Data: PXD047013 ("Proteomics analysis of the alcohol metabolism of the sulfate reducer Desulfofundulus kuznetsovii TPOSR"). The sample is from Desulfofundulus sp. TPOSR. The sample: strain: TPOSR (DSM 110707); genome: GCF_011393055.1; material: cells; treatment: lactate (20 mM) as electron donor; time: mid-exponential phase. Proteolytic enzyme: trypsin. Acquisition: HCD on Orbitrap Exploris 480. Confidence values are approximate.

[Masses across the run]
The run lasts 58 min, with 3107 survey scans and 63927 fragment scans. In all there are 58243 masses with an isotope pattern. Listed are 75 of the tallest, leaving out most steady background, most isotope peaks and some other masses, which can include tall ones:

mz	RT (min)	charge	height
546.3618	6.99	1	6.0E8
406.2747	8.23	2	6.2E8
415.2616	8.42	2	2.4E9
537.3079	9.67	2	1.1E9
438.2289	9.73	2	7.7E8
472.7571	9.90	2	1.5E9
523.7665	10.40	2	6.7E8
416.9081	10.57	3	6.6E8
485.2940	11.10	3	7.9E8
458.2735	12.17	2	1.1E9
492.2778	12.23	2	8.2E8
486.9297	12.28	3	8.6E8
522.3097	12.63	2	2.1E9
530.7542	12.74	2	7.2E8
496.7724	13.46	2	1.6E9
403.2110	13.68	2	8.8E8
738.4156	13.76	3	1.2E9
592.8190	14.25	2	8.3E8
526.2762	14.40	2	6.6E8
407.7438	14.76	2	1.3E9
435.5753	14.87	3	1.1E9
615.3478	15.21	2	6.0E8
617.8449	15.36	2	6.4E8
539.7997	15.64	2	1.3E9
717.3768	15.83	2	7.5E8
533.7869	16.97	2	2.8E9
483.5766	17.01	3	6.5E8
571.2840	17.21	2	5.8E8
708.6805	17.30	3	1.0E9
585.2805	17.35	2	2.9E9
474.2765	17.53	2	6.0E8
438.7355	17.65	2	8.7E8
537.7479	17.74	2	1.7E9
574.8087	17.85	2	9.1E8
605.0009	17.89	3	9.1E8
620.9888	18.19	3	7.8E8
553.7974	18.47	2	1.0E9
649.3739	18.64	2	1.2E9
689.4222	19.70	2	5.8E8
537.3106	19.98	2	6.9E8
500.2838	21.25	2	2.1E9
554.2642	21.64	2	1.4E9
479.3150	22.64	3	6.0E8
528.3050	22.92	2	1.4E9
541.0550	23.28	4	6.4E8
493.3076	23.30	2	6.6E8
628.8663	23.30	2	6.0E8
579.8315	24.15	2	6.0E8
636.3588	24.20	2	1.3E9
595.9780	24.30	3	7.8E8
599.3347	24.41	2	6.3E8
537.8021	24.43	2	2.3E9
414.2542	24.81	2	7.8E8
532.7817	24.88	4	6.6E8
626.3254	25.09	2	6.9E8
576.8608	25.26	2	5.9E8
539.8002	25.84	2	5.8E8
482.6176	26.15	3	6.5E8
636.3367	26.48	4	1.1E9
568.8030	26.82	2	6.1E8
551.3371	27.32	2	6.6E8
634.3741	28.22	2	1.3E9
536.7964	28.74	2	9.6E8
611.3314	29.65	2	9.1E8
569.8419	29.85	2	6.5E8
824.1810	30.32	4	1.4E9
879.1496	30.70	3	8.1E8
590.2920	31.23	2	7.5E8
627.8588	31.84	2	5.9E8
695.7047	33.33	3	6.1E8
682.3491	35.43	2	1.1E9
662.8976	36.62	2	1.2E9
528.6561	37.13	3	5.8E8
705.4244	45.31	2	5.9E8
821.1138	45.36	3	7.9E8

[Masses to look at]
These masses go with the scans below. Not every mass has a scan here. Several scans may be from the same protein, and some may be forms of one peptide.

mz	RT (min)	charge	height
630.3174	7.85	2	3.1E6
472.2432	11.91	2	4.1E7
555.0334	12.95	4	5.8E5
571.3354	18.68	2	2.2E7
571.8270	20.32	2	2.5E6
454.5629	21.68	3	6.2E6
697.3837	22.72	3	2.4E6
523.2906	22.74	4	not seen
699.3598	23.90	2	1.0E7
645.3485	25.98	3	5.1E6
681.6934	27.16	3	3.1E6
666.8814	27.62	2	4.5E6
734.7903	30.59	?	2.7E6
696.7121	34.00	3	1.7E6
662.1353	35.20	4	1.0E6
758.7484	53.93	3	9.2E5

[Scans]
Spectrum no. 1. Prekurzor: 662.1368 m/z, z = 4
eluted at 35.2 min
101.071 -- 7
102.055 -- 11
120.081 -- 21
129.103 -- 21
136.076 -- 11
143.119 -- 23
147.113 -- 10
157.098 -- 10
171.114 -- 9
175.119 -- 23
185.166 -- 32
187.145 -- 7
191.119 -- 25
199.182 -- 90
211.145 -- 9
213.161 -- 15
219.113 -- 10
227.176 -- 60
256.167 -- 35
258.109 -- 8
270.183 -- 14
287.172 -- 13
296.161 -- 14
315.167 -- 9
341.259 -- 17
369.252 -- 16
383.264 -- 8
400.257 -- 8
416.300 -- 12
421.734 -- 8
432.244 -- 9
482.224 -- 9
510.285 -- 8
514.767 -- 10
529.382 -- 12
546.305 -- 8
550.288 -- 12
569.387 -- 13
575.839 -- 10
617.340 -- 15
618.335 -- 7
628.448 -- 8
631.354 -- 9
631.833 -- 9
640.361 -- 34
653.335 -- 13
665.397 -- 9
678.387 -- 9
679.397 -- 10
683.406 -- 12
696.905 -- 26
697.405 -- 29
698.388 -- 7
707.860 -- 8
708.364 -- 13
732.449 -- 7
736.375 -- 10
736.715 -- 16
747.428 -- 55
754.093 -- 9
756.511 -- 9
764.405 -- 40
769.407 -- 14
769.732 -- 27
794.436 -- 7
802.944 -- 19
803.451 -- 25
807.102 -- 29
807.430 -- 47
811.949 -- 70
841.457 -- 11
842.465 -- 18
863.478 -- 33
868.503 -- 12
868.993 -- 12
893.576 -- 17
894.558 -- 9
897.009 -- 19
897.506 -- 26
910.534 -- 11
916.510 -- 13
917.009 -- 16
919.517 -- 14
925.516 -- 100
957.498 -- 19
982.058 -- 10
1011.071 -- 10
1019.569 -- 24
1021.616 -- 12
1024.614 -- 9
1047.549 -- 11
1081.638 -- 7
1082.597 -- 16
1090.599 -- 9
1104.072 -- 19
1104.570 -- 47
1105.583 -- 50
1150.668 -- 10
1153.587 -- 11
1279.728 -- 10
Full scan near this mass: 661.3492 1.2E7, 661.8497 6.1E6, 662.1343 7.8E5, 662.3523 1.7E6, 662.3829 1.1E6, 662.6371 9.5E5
Candidate sequences:
- VGVILGSGIGGIETLEEQHQVLLKR (prob. 0.90)
From: 3-oxoacyl-[acyl-carrier-protein] synthase 2 (SAMN02745219_01232, A0A1M6EKQ5, Desulfofundulus thermosubterraneus)
Identified fragments: 175.119 (y(1)), 416.300 (y(3)), 529.382 (y(4)), 628.448 (y(5)), 756.511 (y(6)), 893.576 (y(7)), 1150.668 (y(9)), 575.839 (y(9)++), 1279.728 (y(10)), 640.361 (y(10)++), 696.905 (y(11)++), 747.428 (y(12)++), 811.949 (y(13)++), 868.503 (y(14)++), 897.009 (y(15)++), 925.516 (y(16)++), 617.340 (y(16)+++), 982.058 (y(17)++), 1082.597 (y(20)++), 157.098 (b(2)), 256.167 (b(3)), 369.252 (b(4)), 683.406 (b(8)), 910.534 (b(11)), 631.354 (y(10)-H2O++), 802.944 (y(13)-H2O++), 916.510 (y(16)-H2O++), 917.009 (y(16)-NH3++), 665.397 (b(8)-H2O), 129.103 (a(2)), 341.259 (a(4)), 270.183 (GVI internal), 315.167 (LGSG internal), 383.264 (GVIL internal), 101.071 (immonium Q), 102.055 (immonium E), 697.405 (y(11)++ isotope), 803.451 (y(13)-H2O++ isotope), 897.506 (y(15)++ isotope)
Likely co-fragmented peptide: IIIVDTTLRDGEQTAGVVFANREK [z=4] - 147.113 (y(1)), 227.176 (b(2)), 546.305 (y(4)), 764.405 (y(6)), 863.478 (y(7)), 1019.569 (y(9)), 1090.599 (y(10))

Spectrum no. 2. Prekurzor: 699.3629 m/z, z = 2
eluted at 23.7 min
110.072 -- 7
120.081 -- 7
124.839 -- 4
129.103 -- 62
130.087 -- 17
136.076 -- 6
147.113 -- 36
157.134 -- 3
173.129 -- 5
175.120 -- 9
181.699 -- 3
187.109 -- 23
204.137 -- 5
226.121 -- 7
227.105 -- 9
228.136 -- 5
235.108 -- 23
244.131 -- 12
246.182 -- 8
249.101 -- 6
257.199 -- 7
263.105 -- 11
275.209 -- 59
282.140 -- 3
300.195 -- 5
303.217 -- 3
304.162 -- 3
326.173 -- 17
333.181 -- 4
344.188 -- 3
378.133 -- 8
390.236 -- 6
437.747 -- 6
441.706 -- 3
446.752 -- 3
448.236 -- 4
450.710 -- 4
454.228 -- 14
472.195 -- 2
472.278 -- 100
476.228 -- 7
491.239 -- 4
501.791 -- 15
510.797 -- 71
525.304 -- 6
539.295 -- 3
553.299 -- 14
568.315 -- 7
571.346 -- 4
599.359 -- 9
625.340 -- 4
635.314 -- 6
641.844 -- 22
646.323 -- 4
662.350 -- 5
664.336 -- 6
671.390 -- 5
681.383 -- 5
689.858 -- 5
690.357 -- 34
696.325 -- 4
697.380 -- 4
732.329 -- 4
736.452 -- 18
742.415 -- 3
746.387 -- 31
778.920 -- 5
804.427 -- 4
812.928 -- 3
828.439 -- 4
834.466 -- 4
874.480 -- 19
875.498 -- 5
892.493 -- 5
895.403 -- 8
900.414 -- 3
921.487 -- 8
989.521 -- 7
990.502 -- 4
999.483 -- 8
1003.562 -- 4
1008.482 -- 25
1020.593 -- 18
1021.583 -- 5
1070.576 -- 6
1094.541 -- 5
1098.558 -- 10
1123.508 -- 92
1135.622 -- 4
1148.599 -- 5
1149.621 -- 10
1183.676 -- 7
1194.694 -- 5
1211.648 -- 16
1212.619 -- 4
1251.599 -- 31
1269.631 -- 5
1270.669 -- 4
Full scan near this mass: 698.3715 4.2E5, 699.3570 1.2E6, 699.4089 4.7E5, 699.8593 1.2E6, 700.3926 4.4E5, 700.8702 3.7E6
Candidate sequences:
- DFDPTRYIDKK (prob. 0.99)
From: 3-oxoacyl-[acyl-carrier-protein] synthase 2 (SAMN02745219_01232, A0A1M6EKQ5, Desulfofundulus thermosubterraneus)
Identified fragments: 147.113 (y(1)), 275.209 (y(2)), 390.236 (y(3)), 1020.593 (y(8)), 510.797 (y(8)++), 1135.622 (y(9)), 568.315 (y(9)++), 641.844 (y(10)++), 263.105 (b(2)), 378.133 (b(3)), 732.329 (b(6)), 895.403 (b(7)), 1008.482 (b(8)), 1123.508 (b(9)), 1251.599 (b(10)), 129.103 (y(1)-H2O), 130.087 (y(1)-NH3), 257.199 (y(2)-H2O), 1003.562 (y(8)-NH3), 501.791 (y(8)-H2O++), 235.108 (a(2)), 690.357 (parent-H2O++), 244.131 (DK internal), 746.387 (PTRYID internal), 120.081 (immonium F), 136.076 (immonium Y)

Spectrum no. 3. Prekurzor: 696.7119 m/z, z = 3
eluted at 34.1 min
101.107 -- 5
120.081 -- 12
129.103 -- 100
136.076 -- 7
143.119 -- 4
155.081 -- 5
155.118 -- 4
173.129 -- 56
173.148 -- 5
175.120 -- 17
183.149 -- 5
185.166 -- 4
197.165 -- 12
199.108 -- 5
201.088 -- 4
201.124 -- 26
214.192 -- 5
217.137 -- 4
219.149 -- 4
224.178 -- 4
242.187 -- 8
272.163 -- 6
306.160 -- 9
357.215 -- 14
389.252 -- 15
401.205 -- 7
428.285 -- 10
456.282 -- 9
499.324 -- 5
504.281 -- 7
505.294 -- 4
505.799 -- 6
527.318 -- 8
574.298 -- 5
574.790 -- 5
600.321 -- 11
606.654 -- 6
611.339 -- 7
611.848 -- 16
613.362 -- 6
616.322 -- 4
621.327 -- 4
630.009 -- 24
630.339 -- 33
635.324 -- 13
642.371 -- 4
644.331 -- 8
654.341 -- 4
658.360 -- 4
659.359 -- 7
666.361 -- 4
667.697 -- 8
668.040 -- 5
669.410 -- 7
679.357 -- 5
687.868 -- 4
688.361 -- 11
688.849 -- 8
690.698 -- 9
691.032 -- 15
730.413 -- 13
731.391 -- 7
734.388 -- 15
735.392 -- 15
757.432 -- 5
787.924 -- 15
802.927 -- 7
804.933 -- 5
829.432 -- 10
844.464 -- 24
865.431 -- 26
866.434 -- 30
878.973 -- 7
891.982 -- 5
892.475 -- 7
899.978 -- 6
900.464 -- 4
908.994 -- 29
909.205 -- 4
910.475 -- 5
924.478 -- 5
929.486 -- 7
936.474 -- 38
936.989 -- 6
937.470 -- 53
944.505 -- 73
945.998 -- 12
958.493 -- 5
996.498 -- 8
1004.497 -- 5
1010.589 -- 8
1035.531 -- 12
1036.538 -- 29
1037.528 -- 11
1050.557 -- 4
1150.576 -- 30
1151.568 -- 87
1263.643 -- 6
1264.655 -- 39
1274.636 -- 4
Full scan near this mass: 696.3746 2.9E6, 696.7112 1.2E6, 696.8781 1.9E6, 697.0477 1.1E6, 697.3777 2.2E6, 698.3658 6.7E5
Candidate sequences:
- SLAELDKLREKLQEEMR (prob. 0.99)
From: NAD(P)-dependent iron-only hydrogenase iron-sulfur protein (SAMN02745219_01252, A0A1M6EMS8, Desulfofundulus thermosubterraneus)
Identified fragments: 175.120 (y(1)), 306.160 (y(2)), 666.361 (y(10)++), 730.413 (y(11)++), 787.924 (y(12)++), 844.464 (y(13)++), 908.994 (y(14)++), 944.505 (y(15)++), 630.009 (y(15)+++), 667.697 (y(16)+++), 201.124 (b(2)), 272.163 (b(3)), 401.205 (b(4)), 642.371 (b(11)++), 891.982 (b(15)++), 899.978 (y(14)-H2O++), 900.464 (y(14)-NH3++), 505.294 (b(9)-NH3++), 173.129 (a(2)), 690.698 (parent-H2O+++), 691.032 (parent-NH3+++), 101.107 (immonium K), 630.339 (y(15)+++ isotope)
Likely co-fragmented peptide: KIDVAMVMDTLR [z=2] - 242.187 (b(2)), 357.215 (b(3)), 389.252 (y(3)), 456.282 (b(4)), 504.281 (y(4)), 527.318 (b(5)), 635.324 (y(5)), 658.360 (b(6)), 734.388 (y(6)), 757.432 (b(7)), 865.431 (y(7)), 936.474 (y(8)), 1035.531 (y(9)), 1263.643 (y(11))

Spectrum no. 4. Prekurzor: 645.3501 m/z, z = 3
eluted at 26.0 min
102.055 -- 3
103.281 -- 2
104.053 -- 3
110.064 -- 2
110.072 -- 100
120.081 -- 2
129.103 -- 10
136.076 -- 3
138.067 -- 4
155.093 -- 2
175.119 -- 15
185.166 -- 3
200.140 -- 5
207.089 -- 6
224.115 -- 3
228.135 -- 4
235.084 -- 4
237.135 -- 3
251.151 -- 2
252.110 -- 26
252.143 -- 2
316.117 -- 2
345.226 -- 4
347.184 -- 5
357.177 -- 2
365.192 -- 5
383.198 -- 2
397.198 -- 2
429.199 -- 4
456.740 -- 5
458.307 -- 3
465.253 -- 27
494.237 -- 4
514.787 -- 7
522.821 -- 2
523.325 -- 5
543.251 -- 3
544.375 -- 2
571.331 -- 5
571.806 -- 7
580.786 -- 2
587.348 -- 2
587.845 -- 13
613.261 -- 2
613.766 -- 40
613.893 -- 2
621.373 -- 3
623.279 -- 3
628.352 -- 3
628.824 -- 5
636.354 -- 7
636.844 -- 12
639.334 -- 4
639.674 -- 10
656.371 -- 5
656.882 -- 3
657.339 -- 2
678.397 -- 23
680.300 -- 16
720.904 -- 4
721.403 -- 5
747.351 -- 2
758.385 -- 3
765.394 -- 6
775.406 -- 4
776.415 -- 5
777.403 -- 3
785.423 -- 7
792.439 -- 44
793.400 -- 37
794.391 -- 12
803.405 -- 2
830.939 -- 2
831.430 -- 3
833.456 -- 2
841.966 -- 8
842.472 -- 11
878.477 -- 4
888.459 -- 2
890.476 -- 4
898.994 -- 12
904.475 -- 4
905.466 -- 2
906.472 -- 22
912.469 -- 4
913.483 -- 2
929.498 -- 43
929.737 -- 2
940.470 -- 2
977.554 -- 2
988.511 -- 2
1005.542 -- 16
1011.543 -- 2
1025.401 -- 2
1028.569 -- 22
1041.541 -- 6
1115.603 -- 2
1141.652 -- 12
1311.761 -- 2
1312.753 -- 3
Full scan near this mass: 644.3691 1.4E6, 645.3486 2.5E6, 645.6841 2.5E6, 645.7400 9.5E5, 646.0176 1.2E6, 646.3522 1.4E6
Candidate sequences: no peptide assigned

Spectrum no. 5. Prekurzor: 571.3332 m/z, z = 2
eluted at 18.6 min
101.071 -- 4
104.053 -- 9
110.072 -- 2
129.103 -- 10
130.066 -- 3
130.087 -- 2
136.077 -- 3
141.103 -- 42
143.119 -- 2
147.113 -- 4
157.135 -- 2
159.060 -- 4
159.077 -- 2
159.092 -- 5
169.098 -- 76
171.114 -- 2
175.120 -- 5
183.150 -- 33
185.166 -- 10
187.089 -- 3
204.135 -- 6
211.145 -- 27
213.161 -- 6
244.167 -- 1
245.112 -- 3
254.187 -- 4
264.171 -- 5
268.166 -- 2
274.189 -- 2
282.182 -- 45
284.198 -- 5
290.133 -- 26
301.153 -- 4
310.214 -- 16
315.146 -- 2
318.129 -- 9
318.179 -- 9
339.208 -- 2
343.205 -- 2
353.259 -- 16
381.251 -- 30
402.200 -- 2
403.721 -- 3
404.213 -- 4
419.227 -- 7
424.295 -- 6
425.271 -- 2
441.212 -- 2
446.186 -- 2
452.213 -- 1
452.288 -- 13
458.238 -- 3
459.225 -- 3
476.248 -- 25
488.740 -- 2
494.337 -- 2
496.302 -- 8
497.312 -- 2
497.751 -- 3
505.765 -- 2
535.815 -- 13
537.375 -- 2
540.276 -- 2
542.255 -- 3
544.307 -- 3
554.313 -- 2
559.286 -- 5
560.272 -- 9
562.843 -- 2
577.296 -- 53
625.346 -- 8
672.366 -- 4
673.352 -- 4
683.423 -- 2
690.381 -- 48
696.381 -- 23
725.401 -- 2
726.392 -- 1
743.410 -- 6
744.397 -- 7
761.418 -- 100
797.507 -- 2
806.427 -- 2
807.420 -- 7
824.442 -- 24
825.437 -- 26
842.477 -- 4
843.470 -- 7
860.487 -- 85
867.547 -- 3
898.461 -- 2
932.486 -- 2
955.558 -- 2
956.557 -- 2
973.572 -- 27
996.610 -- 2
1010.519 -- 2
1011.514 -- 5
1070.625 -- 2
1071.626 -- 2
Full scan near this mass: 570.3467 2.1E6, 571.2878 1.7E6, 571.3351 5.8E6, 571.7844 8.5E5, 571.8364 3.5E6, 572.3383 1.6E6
Candidate sequences:
- APIVAITGTNGK (prob. 0.99)
From: UDP-N-acetylmuramoylalanine--D-glutamate ligase (murD, A0A1M6CCH0, Desulfofundulus thermosubterraneus)
Identified fragments: 147.113 (y(1)), 204.135 (y(2)), 318.179 (y(3)), 419.227 (y(4)), 476.248 (y(5)), 577.296 (y(6)), 690.381 (y(7)), 761.418 (y(8)), 860.487 (y(9)), 973.572 (y(10)), 1070.625 (y(11)), 535.815 (y(11)++), 169.098 (b(2)), 282.182 (b(3)), 381.251 (b(4)), 452.288 (b(5)), 129.103 (y(1)-H2O), 130.087 (y(1)-NH3), 301.153 (y(3)-NH3), 402.200 (y(4)-NH3), 458.238 (y(5)-H2O), 459.225 (y(5)-NH3), 559.286 (y(6)-H2O), 560.272 (y(6)-NH3), 672.366 (y(7)-H2O), 673.352 (y(7)-NH3), 743.410 (y(8)-H2O), 744.397 (y(8)-NH3), 842.477 (y(9)-H2O), 955.558 (y(10)-H2O), 264.171 (b(3)-H2O), 141.103 (a(2)), 254.187 (a(3)), 353.259 (a(4)), 424.295 (a(5)), 143.119 (VA-CO internal), 159.077 (TG internal), 171.114 (VA internal), 183.150 (PI-CO internal), 185.166 (IV-CO internal), 211.145 (PI internal), 213.161 (IV internal), 284.198 (IVA internal), 310.214 (PIV internal), 494.337 (PIVAI internal)
Likely co-fragmented peptide: MWQAEAHIR [z=2] - 175.120 (y(1)), 318.129 (b(2)), 446.186 (b(3)), 496.302 (y(4)), 625.346 (y(5)), 696.381 (y(6)), 824.442 (y(7)), 1010.519 (y(8))

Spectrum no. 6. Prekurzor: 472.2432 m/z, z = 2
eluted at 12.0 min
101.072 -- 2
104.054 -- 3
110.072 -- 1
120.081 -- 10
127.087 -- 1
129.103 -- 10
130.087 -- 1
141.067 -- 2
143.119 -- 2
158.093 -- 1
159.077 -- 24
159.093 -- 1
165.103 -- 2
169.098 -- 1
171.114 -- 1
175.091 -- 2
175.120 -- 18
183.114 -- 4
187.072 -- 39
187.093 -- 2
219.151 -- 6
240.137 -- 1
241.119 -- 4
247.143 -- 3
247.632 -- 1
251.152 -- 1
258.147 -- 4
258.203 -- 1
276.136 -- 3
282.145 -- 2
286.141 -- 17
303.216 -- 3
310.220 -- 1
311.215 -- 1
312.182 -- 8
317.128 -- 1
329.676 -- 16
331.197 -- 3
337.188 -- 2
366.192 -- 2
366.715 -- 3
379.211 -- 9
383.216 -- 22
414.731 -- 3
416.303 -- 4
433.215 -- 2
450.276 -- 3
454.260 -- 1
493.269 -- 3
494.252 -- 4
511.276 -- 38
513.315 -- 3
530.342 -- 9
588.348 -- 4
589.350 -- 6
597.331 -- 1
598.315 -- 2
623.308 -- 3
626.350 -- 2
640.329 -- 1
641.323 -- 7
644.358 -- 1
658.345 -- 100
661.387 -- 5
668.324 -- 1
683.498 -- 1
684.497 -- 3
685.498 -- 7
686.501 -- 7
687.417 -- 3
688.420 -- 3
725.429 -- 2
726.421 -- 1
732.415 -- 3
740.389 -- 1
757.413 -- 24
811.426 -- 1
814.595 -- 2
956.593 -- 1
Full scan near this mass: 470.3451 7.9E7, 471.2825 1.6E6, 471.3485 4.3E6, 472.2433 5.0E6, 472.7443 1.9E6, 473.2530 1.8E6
Candidate sequences:
- DAVFQAHR (prob. 0.99)
From: UDP-N-acetylmuramoylalanine--D-glutamate ligase (murD, A0A1M6CCH0, Desulfofundulus thermosubterraneus)
Identified fragments: 175.120 (y(1)), 312.182 (y(2)), 383.216 (y(3)), 511.276 (y(4)), 658.345 (y(5)), 329.676 (y(5)++), 757.413 (y(6)), 379.211 (y(6)++), 414.731 (y(7)++), 187.072 (b(2)), 286.141 (b(3)), 433.215 (b(4)), 158.093 (y(1)-NH3), 366.192 (y(3)-NH3), 493.269 (y(4)-H2O), 494.252 (y(4)-NH3), 641.323 (y(5)-NH3), 740.389 (y(6)-NH3), 811.426 (y(7)-NH3), 159.077 (a(2)), 258.147 (a(3)), 143.119 (AV-CO internal), 171.114 (AV internal), 219.151 (VF-CO internal), 247.143 (VF internal), 276.136 (FQ internal), 101.072 (immonium Q), 110.072 (immonium H), 120.081 (immonium F)

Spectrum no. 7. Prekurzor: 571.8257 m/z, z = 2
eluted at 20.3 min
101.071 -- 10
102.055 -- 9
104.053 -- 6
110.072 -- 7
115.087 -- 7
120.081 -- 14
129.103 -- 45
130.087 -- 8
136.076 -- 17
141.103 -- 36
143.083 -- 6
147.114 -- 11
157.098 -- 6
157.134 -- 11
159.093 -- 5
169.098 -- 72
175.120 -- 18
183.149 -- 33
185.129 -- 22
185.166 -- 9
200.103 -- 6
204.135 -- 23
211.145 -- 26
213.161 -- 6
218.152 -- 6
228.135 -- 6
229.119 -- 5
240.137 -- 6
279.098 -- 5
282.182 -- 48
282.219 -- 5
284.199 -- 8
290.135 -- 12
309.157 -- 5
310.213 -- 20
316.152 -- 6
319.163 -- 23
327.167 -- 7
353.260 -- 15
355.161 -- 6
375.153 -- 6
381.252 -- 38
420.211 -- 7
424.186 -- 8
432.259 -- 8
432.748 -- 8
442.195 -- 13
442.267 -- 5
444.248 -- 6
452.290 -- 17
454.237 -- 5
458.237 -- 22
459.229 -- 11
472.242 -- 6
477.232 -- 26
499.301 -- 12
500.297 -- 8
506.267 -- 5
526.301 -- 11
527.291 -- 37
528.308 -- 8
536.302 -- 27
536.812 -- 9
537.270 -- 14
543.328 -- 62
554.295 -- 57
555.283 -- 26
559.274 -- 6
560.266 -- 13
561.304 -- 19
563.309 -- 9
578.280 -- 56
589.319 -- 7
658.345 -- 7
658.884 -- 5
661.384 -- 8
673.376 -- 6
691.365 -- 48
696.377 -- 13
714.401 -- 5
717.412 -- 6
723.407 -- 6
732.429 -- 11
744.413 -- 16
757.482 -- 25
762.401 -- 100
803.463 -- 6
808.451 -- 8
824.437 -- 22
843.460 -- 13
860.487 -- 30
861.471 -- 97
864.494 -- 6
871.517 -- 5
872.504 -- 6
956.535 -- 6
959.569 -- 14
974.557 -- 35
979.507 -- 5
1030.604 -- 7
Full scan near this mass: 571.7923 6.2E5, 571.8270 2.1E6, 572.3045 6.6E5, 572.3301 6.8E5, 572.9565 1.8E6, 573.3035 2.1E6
Against scan 5, the neutral mass is about 0.98 Da heavier. Shared peaks include scan 5's b(2), b(3), b(4), b(5), y(1) and y(2). Shifted by that mass: that scan's y(3) to 319.163, y(4) to 420.211, y(5) to 477.232, y(6) to 578.280, y(7) to 691.365.
Candidate sequences:
- APIVAITGTN[Deamidated]GK (prob. 0.99)
From: UDP-N-acetylmuramoylalanine--D-glutamate ligase (murD, A0A1M6CCH0, Desulfofundulus thermosubterraneus)
Identified fragments: 147.114 (y(1)), 204.135 (y(2)), 319.163 (y(3)), 420.211 (y(4)), 477.232 (y(5)), 578.280 (y(6)), 691.365 (y(7)), 762.401 (y(8)), 861.471 (y(9)), 974.557 (y(10)), 536.302 (y(11)++), 169.098 (b(2)), 282.182 (b(3)), 381.252 (b(4)), 452.290 (b(5)), 129.103 (y(1)-H2O), 130.087 (y(1)-NH3), 560.266 (y(6)-H2O), 843.460 (y(9)-H2O), 956.535 (y(10)-H2O), 979.507 (b(11)-NH3), 141.103 (a(2)), 563.309 (parent-NH3++), 157.134 (AI-CO internal), 183.149 (PI-CO internal), 185.129 (AI internal), 185.166 (IV-CO internal), 211.145 (PI internal), 213.161 (IV internal), 284.199 (IVA internal), 310.213 (PIV internal), 375.153 (TGTN[Deamidated] internal)

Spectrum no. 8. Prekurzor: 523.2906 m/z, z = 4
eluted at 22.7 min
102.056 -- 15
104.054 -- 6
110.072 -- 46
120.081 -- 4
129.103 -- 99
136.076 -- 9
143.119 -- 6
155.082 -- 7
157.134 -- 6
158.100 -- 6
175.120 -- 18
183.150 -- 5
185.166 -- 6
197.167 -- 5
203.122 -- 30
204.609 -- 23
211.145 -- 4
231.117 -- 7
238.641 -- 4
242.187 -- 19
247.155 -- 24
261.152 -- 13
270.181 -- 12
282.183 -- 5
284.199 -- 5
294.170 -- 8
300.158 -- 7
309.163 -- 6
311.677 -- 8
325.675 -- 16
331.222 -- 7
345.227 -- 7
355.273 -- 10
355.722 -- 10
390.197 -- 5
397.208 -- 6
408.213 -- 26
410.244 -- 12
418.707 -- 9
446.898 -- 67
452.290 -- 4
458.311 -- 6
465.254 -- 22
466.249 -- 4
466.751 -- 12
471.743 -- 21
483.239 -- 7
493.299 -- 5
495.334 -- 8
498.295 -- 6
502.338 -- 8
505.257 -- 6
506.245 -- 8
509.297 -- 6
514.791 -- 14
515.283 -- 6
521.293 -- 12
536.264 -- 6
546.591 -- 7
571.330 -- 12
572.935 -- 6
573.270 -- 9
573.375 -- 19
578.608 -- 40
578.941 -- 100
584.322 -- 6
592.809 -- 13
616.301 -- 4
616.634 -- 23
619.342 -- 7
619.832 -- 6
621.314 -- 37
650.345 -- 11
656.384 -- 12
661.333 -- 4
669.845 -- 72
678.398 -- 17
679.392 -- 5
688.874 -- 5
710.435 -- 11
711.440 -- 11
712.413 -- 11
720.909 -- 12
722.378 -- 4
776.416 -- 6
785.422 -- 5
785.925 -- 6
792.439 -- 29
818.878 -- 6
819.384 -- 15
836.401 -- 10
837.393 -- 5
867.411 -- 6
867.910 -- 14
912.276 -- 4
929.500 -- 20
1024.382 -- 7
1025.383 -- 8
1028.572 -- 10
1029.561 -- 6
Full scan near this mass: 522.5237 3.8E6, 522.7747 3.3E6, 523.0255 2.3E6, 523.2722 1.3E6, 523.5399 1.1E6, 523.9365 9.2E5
Candidate sequences: no confident match

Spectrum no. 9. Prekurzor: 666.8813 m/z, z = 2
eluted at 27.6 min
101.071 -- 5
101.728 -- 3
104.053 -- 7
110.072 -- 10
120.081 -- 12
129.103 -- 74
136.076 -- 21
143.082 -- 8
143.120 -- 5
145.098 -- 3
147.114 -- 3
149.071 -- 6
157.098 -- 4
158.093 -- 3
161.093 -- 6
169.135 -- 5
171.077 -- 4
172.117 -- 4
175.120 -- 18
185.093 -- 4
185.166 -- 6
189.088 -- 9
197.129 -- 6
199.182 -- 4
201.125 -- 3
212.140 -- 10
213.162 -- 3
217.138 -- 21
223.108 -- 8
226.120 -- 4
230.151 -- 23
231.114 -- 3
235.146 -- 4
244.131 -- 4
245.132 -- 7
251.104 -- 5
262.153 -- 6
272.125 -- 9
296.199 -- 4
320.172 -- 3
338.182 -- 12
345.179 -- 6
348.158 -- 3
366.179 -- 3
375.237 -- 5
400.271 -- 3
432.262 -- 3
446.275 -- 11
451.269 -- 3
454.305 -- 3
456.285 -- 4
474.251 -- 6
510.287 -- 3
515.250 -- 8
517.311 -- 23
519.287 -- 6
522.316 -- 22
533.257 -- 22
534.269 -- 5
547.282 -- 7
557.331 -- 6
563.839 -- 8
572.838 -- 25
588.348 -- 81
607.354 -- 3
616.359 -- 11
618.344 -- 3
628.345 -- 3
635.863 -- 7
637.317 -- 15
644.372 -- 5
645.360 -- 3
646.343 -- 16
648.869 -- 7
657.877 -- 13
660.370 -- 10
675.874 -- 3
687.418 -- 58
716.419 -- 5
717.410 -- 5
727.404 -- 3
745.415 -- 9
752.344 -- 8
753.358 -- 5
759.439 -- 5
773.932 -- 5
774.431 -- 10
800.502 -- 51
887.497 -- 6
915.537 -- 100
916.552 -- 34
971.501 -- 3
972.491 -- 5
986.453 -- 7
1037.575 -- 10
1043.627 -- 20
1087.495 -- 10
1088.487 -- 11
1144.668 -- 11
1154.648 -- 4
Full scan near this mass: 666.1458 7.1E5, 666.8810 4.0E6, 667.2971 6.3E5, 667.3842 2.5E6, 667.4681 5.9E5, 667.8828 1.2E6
Candidate sequences:
- TSTKDLVAAALSR (prob. 0.99)
From: UDP-N-acetylmuramoyl-tripeptide--D-alanyl-D-alanine ligase (murF, A0A1M6CD42, Desulfofundulus thermosubterraneus)
Identified fragments: 175.120 (y(1)), 262.153 (y(2)), 375.237 (y(3)), 446.275 (y(4)), 517.311 (y(5)), 588.348 (y(6)), 687.418 (y(7)), 800.502 (y(8)), 915.537 (y(9)), 1043.627 (y(10)), 522.316 (y(10)++), 1144.668 (y(11)), 572.838 (y(11)++), 616.359 (y(12)++), 189.088 (b(2)), 533.257 (b(5)), 646.343 (b(6)), 745.415 (b(7)), 887.497 (b(9)), 158.093 (y(1)-NH3), 563.839 (y(11)-H2O++), 607.354 (y(12)-H2O++), 171.077 (b(2)-H2O), 272.125 (b(3)-H2O), 515.250 (b(5)-H2O), 727.404 (b(7)-H2O), 161.093 (a(2)), 618.344 (a(6)), 657.877 (parent-H2O++), 143.082 (AA internal), 185.166 (LV-CO internal), 201.125 (LS internal), 212.140 (TK-H2O internal), 213.162 (LV internal), 230.151 (TK internal), 244.131 (KD internal), 345.179 (TKD internal), 456.285 (KDLV internal)

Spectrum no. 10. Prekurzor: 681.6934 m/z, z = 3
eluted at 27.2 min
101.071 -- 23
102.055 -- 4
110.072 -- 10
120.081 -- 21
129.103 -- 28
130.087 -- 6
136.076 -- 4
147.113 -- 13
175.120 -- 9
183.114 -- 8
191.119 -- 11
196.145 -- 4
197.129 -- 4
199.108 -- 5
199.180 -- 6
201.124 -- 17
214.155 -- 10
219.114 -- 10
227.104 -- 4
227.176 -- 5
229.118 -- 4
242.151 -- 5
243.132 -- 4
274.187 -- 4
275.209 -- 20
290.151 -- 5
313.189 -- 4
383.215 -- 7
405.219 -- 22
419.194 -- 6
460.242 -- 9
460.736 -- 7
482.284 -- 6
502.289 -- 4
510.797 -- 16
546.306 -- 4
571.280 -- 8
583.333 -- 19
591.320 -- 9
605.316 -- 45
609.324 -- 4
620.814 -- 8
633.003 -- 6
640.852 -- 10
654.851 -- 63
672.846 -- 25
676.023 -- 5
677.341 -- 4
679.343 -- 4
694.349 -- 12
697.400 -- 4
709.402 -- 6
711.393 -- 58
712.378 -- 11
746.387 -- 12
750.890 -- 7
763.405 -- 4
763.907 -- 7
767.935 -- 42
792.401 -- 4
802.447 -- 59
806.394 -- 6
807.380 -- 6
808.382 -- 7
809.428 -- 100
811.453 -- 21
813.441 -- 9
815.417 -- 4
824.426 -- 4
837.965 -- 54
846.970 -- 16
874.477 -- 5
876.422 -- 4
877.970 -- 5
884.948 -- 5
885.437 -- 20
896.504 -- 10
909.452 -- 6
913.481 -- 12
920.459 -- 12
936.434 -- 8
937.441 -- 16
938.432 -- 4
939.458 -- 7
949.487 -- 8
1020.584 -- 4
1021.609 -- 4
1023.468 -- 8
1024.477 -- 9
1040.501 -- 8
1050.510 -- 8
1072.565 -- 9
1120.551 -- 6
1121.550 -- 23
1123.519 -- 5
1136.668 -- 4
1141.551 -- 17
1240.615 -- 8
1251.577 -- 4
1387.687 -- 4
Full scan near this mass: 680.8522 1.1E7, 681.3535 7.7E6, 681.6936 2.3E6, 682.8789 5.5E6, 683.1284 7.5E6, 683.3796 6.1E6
Against scan 2, this peptide measures about 645.35 Da heavier. The peaks in common include that scan's y(1), y(2), y(8) and y(8)++.
Candidate sequences:
- FAAEVKDFDPTRYIDKK (prob. 0.90)
From: 3-oxoacyl-[acyl-carrier-protein] synthase 2 (SAMN02745219_01232, A0A1M6EKQ5, Desulfofundulus thermosubterraneus)
Identified fragments: 147.113 (y(1)), 275.209 (y(2)), 1020.584 (y(8)), 510.797 (y(8)++), 763.405 (y(12)++), 219.114 (b(2)), 290.151 (b(3)), 419.194 (b(4)), 129.103 (y(1)-H2O), 130.087 (y(1)-NH3), 502.289 (y(8)-NH3++), 876.422 (b(15)-NH3++), 191.119 (a(2)), 676.023 (parent-NH3+++), 102.055 (immonium E), 120.081 (immonium F), 136.076 (immonium Y), 763.907 (y(12)++ isotope)

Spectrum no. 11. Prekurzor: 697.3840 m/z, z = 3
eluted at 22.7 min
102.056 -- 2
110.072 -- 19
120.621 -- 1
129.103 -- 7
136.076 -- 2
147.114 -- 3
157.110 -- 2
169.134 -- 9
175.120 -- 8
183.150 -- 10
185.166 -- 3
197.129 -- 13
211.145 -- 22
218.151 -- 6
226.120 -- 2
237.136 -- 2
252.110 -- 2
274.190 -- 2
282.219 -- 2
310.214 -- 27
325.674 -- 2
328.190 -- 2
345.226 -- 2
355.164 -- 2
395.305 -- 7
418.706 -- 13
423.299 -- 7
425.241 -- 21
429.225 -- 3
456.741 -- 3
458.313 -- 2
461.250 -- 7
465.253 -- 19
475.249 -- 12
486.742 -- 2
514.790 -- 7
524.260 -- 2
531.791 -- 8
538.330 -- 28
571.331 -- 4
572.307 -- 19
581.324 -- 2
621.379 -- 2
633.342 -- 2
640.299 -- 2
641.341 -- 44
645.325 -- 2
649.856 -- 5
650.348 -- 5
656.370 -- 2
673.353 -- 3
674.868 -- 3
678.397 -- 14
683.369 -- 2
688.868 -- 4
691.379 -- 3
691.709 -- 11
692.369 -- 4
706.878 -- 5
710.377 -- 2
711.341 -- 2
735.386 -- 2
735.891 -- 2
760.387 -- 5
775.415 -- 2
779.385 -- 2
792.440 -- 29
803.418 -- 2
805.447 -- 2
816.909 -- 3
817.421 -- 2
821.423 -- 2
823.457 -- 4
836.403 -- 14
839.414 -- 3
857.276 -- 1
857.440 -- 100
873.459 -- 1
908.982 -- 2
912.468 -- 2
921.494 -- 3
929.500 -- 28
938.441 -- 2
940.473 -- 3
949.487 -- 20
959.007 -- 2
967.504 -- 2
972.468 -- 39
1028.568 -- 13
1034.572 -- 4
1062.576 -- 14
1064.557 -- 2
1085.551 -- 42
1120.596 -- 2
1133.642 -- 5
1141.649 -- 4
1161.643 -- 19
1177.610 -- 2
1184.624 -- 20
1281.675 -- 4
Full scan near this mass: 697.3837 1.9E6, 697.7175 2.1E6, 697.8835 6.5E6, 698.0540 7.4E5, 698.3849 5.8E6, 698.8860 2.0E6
Candidate sequences: unidentified

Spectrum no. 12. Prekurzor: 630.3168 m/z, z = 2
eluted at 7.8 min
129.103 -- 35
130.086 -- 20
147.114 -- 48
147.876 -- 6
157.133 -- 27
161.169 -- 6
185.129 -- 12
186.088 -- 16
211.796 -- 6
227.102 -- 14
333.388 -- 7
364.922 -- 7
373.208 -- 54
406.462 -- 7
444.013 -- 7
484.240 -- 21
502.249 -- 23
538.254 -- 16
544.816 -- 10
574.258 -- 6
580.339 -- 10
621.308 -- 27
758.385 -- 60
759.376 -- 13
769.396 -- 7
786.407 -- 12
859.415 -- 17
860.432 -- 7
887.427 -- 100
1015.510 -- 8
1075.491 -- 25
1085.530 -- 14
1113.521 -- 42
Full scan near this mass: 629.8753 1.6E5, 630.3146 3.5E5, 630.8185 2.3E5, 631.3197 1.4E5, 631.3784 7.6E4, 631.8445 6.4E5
Candidate sequences:
- ALSTRNDEPEK (prob. 0.99)
From: 3-oxoacyl-[acyl-carrier-protein] synthase 2 (SAMN02745219_01232, A0A1M6EKQ5, Desulfofundulus thermosubterraneus)
Identified fragments: 147.114 (y(1)), 502.249 (y(4)), 1075.491 (y(9)), 538.254 (y(9)++), 185.129 (b(2)), 373.208 (b(4)), 758.385 (b(7)), 887.427 (b(8)), 1113.521 (b(10)), 129.103 (y(1)-H2O), 130.086 (y(1)-NH3), 484.240 (y(4)-H2O), 157.133 (a(2)), 1085.530 (a(10)), 621.308 (parent-H2O++), 227.102 (EP internal)

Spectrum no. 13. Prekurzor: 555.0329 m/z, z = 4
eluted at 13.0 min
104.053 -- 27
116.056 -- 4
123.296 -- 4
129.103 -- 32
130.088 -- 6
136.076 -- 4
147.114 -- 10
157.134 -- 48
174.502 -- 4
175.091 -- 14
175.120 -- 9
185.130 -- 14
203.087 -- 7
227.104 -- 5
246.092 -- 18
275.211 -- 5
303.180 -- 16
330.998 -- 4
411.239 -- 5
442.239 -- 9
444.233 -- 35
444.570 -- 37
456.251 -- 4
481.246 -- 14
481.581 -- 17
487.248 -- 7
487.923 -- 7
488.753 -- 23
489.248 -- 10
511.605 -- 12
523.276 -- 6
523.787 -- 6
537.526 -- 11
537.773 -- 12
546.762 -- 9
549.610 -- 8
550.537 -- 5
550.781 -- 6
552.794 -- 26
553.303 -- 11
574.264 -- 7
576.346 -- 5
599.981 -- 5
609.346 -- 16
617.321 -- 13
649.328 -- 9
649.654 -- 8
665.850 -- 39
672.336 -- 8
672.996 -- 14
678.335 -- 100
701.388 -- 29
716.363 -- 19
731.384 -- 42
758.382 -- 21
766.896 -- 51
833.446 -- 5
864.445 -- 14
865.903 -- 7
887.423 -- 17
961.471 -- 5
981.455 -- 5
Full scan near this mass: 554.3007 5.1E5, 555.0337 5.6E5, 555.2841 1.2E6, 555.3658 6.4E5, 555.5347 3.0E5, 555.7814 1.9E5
Relative to scan 12, the neutral mass is about 957.48 Da heavier. Shared peaks include that scan's b(2), b(7) and b(8).
Candidate sequences:
- ALSTRNDEPEKASRPFDAGR (prob. 0.90)
From: 3-oxoacyl-[acyl-carrier-protein] synthase 2 (SAMN02745219_01232, A0A1M6EKQ5, Desulfofundulus thermosubterraneus)
Identified fragments: 175.120 (y(1)), 303.180 (y(3)), 488.753 (y(9)++), 552.794 (y(10)++), 617.321 (y(11)++), 665.850 (y(12)++), 444.233 (y(12)+++), 487.248 (y(13)+++), 649.328 (y(17)+++), 678.335 (y(18)+++), 185.130 (b(2)), 758.382 (b(7)), 887.423 (b(8)), 157.134 (a(2)), 550.537 (parent-H2O++++), 550.781 (parent-NH3++++), 227.104 (EP internal), 444.570 (y(12)+++ isotope)

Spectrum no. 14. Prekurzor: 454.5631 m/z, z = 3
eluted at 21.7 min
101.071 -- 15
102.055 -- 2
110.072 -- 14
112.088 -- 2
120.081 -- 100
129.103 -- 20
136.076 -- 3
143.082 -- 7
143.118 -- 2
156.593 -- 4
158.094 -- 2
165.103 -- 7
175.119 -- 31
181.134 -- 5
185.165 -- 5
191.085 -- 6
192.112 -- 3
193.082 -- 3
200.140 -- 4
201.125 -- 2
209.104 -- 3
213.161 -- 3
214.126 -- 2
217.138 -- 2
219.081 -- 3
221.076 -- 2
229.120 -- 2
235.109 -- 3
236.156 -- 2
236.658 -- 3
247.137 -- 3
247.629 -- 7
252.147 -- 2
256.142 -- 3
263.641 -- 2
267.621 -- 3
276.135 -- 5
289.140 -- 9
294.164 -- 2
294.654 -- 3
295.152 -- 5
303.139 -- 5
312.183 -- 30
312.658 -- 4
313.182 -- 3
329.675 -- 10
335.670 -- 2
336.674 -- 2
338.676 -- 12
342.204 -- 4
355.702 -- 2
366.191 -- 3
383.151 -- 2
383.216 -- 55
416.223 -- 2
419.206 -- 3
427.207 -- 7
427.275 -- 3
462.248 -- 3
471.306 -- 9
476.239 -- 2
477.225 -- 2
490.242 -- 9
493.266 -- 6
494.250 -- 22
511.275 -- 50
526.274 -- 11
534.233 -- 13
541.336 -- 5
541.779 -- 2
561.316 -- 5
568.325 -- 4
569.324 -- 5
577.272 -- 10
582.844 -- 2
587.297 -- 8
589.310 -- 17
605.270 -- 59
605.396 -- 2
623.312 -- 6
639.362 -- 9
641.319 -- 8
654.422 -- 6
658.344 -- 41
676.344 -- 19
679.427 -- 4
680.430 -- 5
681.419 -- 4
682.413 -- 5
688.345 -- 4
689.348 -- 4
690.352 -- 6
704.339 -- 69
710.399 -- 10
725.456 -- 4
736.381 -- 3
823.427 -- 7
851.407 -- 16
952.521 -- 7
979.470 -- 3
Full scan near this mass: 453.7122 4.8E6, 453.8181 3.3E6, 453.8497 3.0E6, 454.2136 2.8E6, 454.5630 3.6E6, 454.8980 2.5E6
Candidate sequences: unidentified

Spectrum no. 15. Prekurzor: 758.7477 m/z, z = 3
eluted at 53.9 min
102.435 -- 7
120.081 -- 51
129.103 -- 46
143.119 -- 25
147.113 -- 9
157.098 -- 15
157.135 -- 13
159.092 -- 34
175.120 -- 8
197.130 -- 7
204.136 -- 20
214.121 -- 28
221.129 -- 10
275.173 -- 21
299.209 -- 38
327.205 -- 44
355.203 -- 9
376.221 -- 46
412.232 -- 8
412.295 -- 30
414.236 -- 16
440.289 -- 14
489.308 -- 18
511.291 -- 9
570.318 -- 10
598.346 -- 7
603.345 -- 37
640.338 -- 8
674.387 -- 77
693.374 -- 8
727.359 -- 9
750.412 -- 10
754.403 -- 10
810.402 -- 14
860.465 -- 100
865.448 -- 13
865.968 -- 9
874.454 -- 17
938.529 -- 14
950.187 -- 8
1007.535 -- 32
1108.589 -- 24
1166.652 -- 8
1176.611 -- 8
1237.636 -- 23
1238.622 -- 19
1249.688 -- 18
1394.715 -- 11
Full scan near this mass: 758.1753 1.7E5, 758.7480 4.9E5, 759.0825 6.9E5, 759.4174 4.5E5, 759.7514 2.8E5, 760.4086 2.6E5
Candidate sequences:
- GVGIISPVGTGVETFWANITAGK (prob. 0.99)
From: 3-oxoacyl-[acyl-carrier-protein] synthase 2 (SAMN02745219_01232, A0A1M6EKQ5, Desulfofundulus thermosubterraneus)
Identified fragments: 147.113 (y(1)), 204.136 (y(2)), 275.173 (y(3)), 376.221 (y(4)), 489.308 (y(5)), 603.345 (y(6)), 674.387 (y(7)), 860.465 (y(8)), 1007.535 (y(9)), 1108.589 (y(10)), 1237.636 (y(11)), 874.454 (y(17)++), 157.098 (b(2)), 214.121 (b(3)), 327.205 (b(4)), 440.289 (b(5)), 938.529 (b(11)), 1166.652 (b(13)), 865.448 (y(17)-H2O++), 1249.688 (b(14)-H2O), 129.103 (a(2)), 299.209 (a(4)), 412.295 (a(5)), 197.130 (PV internal), 511.291 (PVGTGV internal), 120.081 (immonium F), 159.092 (immonium W)

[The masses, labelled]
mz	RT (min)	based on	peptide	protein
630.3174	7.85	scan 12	ALSTRNDEPEK	3-oxoacyl-[acyl-carrier-protein] synthase 2 (A0A1M6EKQ5)
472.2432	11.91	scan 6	DAVFQAHR	murD
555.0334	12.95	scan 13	ALSTRNDEPEKASRPFDAGR	3-oxoacyl-[acyl-carrier-protein] synthase 2 (A0A1M6EKQ5)
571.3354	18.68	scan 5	APIVAITGTNGK	murD
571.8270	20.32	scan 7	APIVAITGTN[Deamidated]GK	murD
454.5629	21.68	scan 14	unlabelled	-
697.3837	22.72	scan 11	unlabelled	-
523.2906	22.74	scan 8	unlabelled	-
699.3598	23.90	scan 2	DFDPTRYIDKK	3-oxoacyl-[acyl-carrier-protein] synthase 2 (A0A1M6EKQ5)
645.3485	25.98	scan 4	unlabelled	-
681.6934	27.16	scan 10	FAAEVKDFDPTRYIDKK	3-oxoacyl-[acyl-carrier-protein] synthase 2 (A0A1M6EKQ5)
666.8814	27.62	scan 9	TSTKDLVAAALSR	murF
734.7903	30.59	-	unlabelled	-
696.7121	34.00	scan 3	SLAELDKLREKLQEEMR	NAD(P)-dependent iron-only hydrogenase iron-sulfur protein (A0A1M6EMS8)
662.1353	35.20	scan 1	VGVILGSGIGGIETLEEQHQVLLKR	3-oxoacyl-[acyl-carrier-protein] synthase 2 (A0A1M6EKQ5)
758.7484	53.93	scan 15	GVGIISPVGTGVETFWANITAGK	3-oxoacyl-[acyl-carrier-protein] synthase 2 (A0A1M6EKQ5)

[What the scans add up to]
- Scans 1, 2, 10, 12, 13 and 15: 6 peptides of 3-oxoacyl-[acyl-carrier-protein] synthase 2 (SAMN02745219_01232, A0A1M6EKQ5, Desulfofundulus thermosubterraneus). These scans cover residues 9-31, 49-65, 100-124 and 207-226 of its 411 residues.
- Scans 5, 6 and 7: 2 peptides of UDP-N-acetylmuramoylalanine--D-glutamate ligase (murD, A0A1M6CCH0, Desulfofundulus thermosubterraneus). These scans cover residues 108-119 and 406-413 of its 459 residues.